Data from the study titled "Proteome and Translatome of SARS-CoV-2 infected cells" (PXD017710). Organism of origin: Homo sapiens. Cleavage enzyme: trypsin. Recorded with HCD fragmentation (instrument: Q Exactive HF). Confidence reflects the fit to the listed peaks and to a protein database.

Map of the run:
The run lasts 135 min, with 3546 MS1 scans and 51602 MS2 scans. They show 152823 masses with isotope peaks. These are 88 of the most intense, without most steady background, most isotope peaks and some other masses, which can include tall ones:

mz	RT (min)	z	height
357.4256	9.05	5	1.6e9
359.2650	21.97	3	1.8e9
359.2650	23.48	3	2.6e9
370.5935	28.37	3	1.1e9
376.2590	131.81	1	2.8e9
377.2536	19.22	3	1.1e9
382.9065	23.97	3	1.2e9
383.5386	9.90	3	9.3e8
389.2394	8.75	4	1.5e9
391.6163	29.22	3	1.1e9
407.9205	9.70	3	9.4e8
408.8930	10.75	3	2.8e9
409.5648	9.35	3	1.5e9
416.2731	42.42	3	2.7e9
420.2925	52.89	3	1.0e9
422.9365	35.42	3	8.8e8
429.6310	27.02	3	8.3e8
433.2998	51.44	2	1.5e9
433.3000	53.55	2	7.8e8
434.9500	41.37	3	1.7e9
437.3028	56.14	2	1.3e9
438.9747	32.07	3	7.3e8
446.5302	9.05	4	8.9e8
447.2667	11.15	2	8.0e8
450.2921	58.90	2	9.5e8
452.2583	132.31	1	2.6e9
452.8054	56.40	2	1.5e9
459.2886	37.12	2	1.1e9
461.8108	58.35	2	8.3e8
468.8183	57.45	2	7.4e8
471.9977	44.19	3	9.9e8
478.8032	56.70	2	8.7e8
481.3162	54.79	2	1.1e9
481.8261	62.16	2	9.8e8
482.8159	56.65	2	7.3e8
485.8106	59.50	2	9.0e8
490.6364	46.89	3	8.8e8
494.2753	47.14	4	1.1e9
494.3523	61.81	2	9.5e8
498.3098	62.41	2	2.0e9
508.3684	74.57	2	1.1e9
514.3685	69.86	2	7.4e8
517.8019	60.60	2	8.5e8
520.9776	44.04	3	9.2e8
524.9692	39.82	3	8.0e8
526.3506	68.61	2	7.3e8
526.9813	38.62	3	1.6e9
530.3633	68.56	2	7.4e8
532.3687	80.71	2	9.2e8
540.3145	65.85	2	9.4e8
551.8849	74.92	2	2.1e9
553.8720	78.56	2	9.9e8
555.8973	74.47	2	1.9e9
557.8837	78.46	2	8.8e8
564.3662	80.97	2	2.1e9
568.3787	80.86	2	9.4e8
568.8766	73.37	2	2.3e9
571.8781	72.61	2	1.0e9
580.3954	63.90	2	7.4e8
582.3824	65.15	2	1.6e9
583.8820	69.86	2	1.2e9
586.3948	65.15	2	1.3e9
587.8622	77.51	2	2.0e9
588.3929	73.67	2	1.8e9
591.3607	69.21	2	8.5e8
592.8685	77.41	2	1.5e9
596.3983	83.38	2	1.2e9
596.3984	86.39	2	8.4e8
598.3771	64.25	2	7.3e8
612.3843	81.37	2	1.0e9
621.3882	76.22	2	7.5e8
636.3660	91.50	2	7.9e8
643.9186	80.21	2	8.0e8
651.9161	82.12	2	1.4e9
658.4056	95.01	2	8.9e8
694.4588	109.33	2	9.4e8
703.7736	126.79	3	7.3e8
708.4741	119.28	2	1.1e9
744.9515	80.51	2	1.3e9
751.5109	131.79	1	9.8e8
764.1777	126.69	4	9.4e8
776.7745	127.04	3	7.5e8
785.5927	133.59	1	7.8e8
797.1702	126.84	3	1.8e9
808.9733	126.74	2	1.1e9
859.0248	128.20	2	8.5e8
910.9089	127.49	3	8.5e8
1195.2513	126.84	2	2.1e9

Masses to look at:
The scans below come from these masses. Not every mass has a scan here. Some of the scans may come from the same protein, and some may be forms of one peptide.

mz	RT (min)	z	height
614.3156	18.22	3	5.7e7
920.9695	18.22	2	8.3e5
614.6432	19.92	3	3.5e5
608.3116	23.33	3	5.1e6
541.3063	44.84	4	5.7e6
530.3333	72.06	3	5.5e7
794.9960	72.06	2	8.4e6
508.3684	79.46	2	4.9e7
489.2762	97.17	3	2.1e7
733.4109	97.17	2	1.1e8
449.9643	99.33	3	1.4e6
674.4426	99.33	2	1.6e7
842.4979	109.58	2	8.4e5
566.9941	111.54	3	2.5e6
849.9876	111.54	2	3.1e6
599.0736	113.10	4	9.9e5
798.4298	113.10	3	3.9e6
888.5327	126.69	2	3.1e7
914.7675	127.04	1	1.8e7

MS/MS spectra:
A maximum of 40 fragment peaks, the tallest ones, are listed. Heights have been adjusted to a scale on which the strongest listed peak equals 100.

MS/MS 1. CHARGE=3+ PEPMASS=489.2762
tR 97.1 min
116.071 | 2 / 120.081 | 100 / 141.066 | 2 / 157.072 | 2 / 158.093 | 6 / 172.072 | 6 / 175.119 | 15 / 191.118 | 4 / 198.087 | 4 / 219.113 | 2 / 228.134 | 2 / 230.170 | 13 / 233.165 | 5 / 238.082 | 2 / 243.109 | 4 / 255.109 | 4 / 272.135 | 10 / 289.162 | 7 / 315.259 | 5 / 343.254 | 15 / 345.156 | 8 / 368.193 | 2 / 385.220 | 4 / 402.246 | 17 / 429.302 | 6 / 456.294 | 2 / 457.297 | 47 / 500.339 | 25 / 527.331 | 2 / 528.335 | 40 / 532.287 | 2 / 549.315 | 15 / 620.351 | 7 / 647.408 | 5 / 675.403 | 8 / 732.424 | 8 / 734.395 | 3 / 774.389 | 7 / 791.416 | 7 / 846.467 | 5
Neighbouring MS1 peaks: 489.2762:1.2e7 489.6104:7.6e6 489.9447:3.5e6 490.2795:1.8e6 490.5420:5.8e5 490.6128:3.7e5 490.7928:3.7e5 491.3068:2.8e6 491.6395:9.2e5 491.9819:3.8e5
Top hit: (+229.16)-LNAFGNAFLNR
Conf.: almost certain
Source protein: EH domain-containing protein 1 (EHD1, Q9H4M9) (or a close relative)
Peak labels: 120.081 = imm F, 158.093 = y1-NH3+, 172.072 = internal GN, 175.119 = y1+, 191.118 = internal AF-CO, 219.113 = internal AF, 228.134 = internal LN, 230.170 = tag ion, 243.109 = internal GNA, 272.135 = y2-NH3+, 289.162 = y2+, 315.259 = a1+, 343.254 = b1+, 385.220 = y3-NH3+, 402.246 = y3+, 429.302 = a2+, 457.297 = b2+, 500.339 = a3+, 528.335 = b3+, 532.287 = y4-NH3+, 549.315 = y4+, 620.351 = y5+, 647.408 = a4+, 675.403 = b4+, 732.424 = b5+, 734.395 = y6+, 774.389 = y7-NH3+, 791.416 = y7+, 846.467 = b6+

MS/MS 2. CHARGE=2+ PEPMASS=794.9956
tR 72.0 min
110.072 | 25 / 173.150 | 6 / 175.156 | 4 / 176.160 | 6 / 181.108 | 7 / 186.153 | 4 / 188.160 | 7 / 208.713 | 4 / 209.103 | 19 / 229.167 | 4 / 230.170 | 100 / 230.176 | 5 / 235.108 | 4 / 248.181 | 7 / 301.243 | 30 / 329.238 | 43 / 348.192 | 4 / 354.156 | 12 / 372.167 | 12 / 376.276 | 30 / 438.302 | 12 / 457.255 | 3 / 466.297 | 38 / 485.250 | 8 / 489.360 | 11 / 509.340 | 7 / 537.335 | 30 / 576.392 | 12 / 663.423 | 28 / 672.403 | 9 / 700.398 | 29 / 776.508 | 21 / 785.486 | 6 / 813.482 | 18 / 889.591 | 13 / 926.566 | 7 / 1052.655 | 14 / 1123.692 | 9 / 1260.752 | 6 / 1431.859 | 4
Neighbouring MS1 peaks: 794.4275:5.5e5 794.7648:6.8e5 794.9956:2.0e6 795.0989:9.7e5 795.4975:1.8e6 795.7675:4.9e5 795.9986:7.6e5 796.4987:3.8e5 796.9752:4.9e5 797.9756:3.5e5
Top hit: (+229.16)-VHAYIISSLK(+229.16)
Conf.: almost certain
Source protein: EH domain-containing protein 1 (EHD1, Q9H4M9) (or a close relative)
Peak labels: 110.072 = imm H, 181.108 = internal HA-CO, 209.103 = internal HA, 230.170 = tag ion, 235.108 = internal AY, 301.243 = a1+, 329.238 = b1+, 348.192 = internal AYI, 372.167 = internal HAY, 376.276 = y1+, 438.302 = a2+, 466.297 = b2+, 485.250 = internal HAYI, 489.360 = y2+, 509.340 = a3+, 537.335 = b3+, 576.392 = y3+, 663.423 = y4+, 672.403 = a4+, 700.398 = b4+, 776.508 = y5+, 785.486 = a5+, 813.482 = b5+, 889.591 = y6+, 926.566 = b6+, 1052.655 = y7+, 1123.692 = y8+, 1260.752 = y9+

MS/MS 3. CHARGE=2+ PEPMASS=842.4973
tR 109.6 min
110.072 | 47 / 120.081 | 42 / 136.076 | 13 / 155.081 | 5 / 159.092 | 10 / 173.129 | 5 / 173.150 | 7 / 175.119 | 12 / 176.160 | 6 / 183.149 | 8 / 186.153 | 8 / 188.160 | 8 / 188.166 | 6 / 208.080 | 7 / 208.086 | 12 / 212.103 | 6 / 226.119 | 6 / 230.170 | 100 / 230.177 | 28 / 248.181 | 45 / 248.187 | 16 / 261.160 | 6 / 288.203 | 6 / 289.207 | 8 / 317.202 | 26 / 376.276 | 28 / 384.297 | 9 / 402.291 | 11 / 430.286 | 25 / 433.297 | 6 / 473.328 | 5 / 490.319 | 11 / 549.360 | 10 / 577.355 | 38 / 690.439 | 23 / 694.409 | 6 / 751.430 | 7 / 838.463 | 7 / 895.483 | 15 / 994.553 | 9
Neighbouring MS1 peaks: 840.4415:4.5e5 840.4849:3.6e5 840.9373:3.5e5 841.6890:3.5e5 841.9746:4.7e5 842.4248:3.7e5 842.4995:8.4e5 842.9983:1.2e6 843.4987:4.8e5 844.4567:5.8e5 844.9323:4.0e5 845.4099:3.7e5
Top hit: (+229.16)-SLFLVGSGGFGGK(+229.16)
Conf.: almost certain
Source protein: Peroxisomal multifunctional enzyme type 2 (HSD17B4, P51659)
Peak labels: 120.081 = imm F, 230.170 = tag ion, 261.160 = internal LF, 289.207 = a1+, 317.202 = b1+, 376.276 = y1+, 402.291 = a2+, 430.286 = b2+, 433.297 = y2+, 490.319 = y3+, 549.360 = a3+, 577.355 = b3+, 690.439 = b4+, 694.409 = y5+, 751.430 = y6+, 838.463 = y7+, 895.483 = y8+, 994.553 = y9+

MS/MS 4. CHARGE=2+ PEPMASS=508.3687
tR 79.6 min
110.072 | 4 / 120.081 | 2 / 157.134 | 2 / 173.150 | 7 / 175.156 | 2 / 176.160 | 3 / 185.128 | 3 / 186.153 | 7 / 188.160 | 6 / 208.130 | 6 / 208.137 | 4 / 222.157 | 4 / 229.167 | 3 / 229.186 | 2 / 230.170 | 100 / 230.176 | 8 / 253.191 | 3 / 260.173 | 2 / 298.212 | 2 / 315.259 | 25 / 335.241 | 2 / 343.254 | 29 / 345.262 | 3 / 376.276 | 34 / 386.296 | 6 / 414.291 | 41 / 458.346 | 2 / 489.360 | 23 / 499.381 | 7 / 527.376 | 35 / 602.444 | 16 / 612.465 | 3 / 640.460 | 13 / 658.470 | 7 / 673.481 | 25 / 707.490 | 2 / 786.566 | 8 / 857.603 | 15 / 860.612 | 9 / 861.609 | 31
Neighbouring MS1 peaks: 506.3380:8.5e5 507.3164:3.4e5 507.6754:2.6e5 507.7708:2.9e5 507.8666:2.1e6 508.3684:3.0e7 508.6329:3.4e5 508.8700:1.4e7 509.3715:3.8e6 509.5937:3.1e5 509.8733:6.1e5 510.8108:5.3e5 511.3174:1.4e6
Top hit: unassigned

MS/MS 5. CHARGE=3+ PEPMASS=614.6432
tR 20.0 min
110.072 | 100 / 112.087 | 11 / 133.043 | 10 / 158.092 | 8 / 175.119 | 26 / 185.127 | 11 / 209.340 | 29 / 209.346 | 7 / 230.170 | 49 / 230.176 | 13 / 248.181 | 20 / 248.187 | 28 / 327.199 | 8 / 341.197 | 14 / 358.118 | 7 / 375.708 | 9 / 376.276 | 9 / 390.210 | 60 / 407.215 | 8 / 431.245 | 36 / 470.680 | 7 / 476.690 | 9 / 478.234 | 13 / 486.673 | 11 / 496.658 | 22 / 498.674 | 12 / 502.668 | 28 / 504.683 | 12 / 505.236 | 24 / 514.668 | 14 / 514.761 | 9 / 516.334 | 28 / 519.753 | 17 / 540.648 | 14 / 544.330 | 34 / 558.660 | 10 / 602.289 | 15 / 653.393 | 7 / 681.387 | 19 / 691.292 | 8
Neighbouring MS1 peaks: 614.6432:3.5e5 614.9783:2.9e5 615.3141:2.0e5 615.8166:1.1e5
Top hit: (+229.16)-SNIHC(+57.02)NTIAPN(+0.98)AGSR
Conf.: almost certain
Source protein: Peroxisomal multifunctional enzyme type 2 (HSD17B4, P51659)
Peak labels: 110.072 = imm H, 112.087 = imm R-NH3, 133.043 = imm C(cam), 158.092 = y1-NH3+, 175.119 = y1+, 185.127 = internal IA, 230.170 = tag ion, 341.197 = b4++, 390.210 = y4+, 431.245 = b2+, 478.234 = b6++, 505.236 = y5+, 516.334 = a3+, 519.753 = b7-H2O++, 544.330 = b3+, 602.289 = y6+, 653.393 = a4+, 681.387 = b4+

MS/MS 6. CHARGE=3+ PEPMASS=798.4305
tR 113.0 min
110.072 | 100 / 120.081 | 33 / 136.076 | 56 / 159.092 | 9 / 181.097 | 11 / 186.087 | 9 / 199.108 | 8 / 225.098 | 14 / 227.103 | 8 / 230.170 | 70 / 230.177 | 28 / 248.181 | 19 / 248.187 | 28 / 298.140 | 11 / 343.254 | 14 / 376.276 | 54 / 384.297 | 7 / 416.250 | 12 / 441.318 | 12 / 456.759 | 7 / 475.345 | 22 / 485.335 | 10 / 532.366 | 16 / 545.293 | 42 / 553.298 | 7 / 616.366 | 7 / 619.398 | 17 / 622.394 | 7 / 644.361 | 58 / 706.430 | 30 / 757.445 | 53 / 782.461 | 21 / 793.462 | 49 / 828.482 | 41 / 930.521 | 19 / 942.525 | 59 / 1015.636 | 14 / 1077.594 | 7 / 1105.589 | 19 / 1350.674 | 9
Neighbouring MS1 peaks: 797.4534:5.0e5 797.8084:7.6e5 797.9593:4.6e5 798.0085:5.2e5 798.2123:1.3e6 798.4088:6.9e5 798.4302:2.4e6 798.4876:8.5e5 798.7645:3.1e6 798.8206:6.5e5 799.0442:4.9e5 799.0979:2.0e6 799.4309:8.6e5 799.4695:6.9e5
Top hit: (+229.16)-WEVIANYMNIHSSSGVK(+229.16)
Conf.: almost certain
Source protein: DnaJ homolog subfamily C member 2 (DNAJC2, Q99543)
Peak labels: 110.072 = imm H, 136.076 = imm Y, 159.092 = imm W, 186.087 = internal AN, 225.098 = internal HS, 230.170 = tag ion, 376.276 = y1+, 416.250 = b1+, 456.759 = y7-H2O++, 475.345 = y2+, 532.366 = y3+, 545.293 = b2+, 616.366 = a3+, 619.398 = y4+, 644.361 = b3+, 706.430 = y5+, 757.445 = b4+, 793.462 = y6+, 828.482 = b5+, 930.521 = y7+, 942.525 = b6+, 1077.594 = a7+, 1105.589 = b7+, 1350.674 = b9+

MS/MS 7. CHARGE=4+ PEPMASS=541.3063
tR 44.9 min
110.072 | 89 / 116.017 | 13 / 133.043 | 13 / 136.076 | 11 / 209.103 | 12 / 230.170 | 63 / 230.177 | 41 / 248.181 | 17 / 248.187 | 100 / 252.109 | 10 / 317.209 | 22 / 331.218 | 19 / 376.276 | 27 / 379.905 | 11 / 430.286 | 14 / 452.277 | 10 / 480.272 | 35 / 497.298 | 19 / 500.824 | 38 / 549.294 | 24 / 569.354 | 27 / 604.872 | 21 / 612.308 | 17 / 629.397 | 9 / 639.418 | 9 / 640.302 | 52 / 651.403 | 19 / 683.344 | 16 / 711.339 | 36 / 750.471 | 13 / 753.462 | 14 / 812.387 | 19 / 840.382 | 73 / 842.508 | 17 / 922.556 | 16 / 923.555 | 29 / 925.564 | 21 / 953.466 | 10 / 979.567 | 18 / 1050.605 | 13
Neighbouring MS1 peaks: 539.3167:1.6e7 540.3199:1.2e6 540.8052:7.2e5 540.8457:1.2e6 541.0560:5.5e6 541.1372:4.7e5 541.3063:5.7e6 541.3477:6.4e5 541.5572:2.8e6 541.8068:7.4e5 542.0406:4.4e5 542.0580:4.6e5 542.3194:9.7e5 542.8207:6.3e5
Top hit: no reliable match

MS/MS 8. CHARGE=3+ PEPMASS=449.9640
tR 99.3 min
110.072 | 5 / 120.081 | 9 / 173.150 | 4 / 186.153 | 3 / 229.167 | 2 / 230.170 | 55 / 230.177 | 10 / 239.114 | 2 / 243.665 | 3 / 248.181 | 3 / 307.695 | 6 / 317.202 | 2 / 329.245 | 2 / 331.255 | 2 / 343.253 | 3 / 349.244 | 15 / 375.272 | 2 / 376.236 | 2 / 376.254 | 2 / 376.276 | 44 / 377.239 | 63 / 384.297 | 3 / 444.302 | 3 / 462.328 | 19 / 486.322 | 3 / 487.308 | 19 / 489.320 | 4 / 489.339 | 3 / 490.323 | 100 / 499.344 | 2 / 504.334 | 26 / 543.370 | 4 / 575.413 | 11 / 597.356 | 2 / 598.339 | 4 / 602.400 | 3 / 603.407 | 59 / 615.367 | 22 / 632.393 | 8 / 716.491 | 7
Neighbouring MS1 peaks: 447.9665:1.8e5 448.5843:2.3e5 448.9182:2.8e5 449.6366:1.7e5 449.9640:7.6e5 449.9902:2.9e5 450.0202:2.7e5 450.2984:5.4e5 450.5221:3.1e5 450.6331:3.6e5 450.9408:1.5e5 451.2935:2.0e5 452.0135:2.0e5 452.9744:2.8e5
Top hit: (+229.16)-FLLLQQK(+229.16)
Conf.: almost certain
Source protein: WD repeat-containing protein 26 (WDR26, Q9H7D7)
Peak labels: 120.081 = imm F, 230.170 = tag ion, 349.244 = a1+, 376.276 = y1+, 377.239 = b1+, 462.328 = a2+, 486.322 = y6++, 487.308 = y2-NH3+, 490.323 = b2+, 504.334 = y2+, 575.413 = a3+, 603.407 = b3+, 615.367 = y3-NH3+, 632.393 = y3+, 716.491 = b4+

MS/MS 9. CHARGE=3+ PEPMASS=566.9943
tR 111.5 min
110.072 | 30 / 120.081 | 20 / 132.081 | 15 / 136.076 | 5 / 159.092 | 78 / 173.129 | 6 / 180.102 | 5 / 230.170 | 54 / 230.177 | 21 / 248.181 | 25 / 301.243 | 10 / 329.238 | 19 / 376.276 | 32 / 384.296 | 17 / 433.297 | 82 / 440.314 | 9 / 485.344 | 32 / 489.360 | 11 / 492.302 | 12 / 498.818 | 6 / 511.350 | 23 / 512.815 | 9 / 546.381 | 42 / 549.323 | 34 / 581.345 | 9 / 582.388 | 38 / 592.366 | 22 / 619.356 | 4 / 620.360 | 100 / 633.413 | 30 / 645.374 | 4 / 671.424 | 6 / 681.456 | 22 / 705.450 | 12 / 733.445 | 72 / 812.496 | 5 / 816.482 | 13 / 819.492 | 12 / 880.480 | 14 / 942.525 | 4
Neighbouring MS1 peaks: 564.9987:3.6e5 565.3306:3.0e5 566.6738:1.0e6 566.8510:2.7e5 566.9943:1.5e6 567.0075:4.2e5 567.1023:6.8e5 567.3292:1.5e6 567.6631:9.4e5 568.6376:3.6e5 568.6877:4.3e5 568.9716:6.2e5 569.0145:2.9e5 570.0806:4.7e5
Top hit: (+229.16)-VYGALM(+15.99)WSLGK(+229.16)
Conf.: almost certain
Source protein: EH domain-containing protein 1 (EHD1, Q9H4M9) (or a close relative)
Peak labels: 136.076 = imm Y, 159.092 = imm W, 230.170 = tag ion, 301.243 = a1+, 329.238 = b1+, 376.276 = y1+, 433.297 = y2+, 492.302 = b2+, 546.381 = y3+, 549.323 = b3+, 592.366 = a4+, 620.360 = b4+, 633.413 = y4+, 705.450 = a5+, 733.445 = b5+, 816.482 = b6-CH4SO+, 819.492 = y5+, 880.480 = b6+

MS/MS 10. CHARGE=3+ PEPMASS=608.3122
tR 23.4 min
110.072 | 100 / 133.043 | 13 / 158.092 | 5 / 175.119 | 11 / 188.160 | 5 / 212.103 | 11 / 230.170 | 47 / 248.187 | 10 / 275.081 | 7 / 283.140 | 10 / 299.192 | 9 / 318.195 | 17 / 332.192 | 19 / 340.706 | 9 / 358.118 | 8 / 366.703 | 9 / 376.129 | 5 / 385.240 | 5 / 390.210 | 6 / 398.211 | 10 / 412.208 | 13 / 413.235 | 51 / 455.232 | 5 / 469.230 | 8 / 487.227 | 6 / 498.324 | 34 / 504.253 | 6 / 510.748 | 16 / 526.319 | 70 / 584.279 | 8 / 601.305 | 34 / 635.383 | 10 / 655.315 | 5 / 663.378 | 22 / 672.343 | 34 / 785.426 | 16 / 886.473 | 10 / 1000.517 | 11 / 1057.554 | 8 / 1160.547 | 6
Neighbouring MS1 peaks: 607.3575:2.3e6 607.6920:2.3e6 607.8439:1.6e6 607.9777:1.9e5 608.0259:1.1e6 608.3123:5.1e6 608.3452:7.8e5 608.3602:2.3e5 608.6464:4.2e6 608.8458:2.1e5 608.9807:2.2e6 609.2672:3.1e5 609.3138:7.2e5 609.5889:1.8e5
Top hit: (+229.16)-S(-18.01)NIHC(+57.02)NTIAPNAGSR
Conf.: highly likely
Source protein: Peroxisomal multifunctional enzyme type 2 (HSD17B4, P51659)
Peak labels: 110.072 = imm H, 133.043 = imm C(cam), 158.092 = y1-NH3+, 175.119 = y1+, 212.103 = internal PN, 230.170 = tag ion, 275.081 = internal C(+57.02)N, 283.140 = internal APN, 299.192 = b1+, 332.192 = b4++, 358.118 = internal C(+57.02)NT-H2O, 376.129 = internal C(+57.02)NT, 385.240 = a2+, 390.210 = y4+, 412.208 = b5++, 413.235 = b2+, 469.230 = b6++, 487.227 = y5-NH3+, 498.324 = a3+, 504.253 = y5+, 510.748 = b7-H2O++, 526.319 = b3+, 584.279 = y6-NH3+, 601.305 = y6+, 635.383 = a4+, 655.315 = y7-NH3+, 663.378 = b4+, 672.343 = y7+, 785.426 = y8+, 886.473 = y9+, 1000.517 = y10+, 1160.547 = y11+

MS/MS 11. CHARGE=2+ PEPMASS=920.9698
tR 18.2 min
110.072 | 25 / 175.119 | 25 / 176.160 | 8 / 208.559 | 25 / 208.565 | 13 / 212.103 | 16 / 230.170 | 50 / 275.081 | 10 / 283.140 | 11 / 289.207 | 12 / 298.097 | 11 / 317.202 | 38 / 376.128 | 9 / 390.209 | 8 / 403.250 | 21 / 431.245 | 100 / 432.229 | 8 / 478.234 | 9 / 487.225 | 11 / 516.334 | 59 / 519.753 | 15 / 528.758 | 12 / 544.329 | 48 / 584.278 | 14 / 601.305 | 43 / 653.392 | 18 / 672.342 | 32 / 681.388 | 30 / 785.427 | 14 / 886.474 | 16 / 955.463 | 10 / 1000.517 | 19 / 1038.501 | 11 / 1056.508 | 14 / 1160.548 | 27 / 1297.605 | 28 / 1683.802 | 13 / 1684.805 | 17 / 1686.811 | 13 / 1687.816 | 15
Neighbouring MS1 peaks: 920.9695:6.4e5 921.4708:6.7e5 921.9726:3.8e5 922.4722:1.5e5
Relative to scan 5, this peptide measures about 0.98 Da lighter. Recurring here: scan 5's b2+, b3+, b4+, y1+ and y4+. Shifted by that mass: scan 5's y6+ to 601.305.
Top hit: (+229.16)-SNIHC(+57.02)NTIAPNAGSR
Conf.: almost certain
Source protein: Peroxisomal multifunctional enzyme type 2 (HSD17B4, P51659)
Peak labels: 110.072 = imm H, 175.119 = y1+, 212.103 = internal PN, 230.170 = tag ion, 275.081 = internal C(+57.02)N, 283.140 = internal APN, 289.207 = a1+, 298.097 = internal HC(+57.02), 317.202 = b1+, 376.128 = internal C(+57.02)NT, 390.209 = y4+, 403.250 = a2+, 431.245 = b2+, 487.225 = y5-NH3+, 516.334 = a3+, 519.753 = b7-H2O++, 528.758 = b7++, 544.329 = b3+, 584.278 = y6-NH3+, 601.305 = y6+, 653.392 = a4+, 672.342 = y7+, 681.388 = b4+, 785.427 = y8+, 886.474 = y9+, 955.463 = b6+, 1000.517 = y10+, 1038.501 = b7-H2O+, 1056.508 = b7+, 1160.548 = y11+, 1297.605 = y12+

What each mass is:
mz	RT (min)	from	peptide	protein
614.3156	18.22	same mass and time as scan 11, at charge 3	(+229.16)-SNIHC(+57.02)NTIAPNAGSR	HSD17B4
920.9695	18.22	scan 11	(+229.16)-SNIHC(+57.02)NTIAPNAGSR	HSD17B4
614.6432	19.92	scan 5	(+229.16)-SNIHC(+57.02)NTIAPN(+0.98)AGSR	HSD17B4
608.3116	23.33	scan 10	(+229.16)-S(-18.01)NIHC(+57.02)NTIAPNAGSR	HSD17B4
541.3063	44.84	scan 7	no label	-
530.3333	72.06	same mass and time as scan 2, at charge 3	(+229.16)-VHAYIISSLK(+229.16)	EHD1 (or a close relative)
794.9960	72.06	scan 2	(+229.16)-VHAYIISSLK(+229.16)	EHD1 (or a close relative)
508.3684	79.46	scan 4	no label	-
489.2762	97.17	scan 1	(+229.16)-LNAFGNAFLNR	EHD1 (or a close relative)
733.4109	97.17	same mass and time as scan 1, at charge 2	(+229.16)-LNAFGNAFLNR	EHD1 (or a close relative)
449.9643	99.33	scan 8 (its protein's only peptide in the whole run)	(+229.16)-FLLLQQK(+229.16)	WDR26 (rests on one peptide)
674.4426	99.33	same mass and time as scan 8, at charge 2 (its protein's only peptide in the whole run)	(+229.16)-FLLLQQK(+229.16)	WDR26 (rests on one peptide)
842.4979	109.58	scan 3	(+229.16)-SLFLVGSGGFGGK(+229.16)	HSD17B4
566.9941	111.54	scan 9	(+229.16)-VYGALM(+15.99)WSLGK(+229.16)	EHD1 (or a close relative)
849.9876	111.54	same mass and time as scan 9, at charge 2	(+229.16)-VYGALM(+15.99)WSLGK(+229.16)	EHD1 (or a close relative)
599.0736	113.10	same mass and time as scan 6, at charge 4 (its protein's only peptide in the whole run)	(+229.16)-WEVIANYMNIHSSSGVK(+229.16)	DNAJC2 (rests on one peptide)
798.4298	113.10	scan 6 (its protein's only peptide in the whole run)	(+229.16)-WEVIANYMNIHSSSGVK(+229.16)	DNAJC2 (rests on one peptide)
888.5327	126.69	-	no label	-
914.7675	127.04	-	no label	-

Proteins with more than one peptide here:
- Scans 1, 2 and 9: 3 peptides of EH domain-containing protein 1 (EHD1, Q9H4M9). These scans cover residues 125-135, 232-242 and 306-315 of its 534 residues. Each could also come from a close relative.
- Scans 3, 5, 10 and 11: 2 peptides of Peroxisomal multifunctional enzyme type 2 (HSD17B4, P51659). These scans cover residues 185-199 and 460-472 of its 736 residues.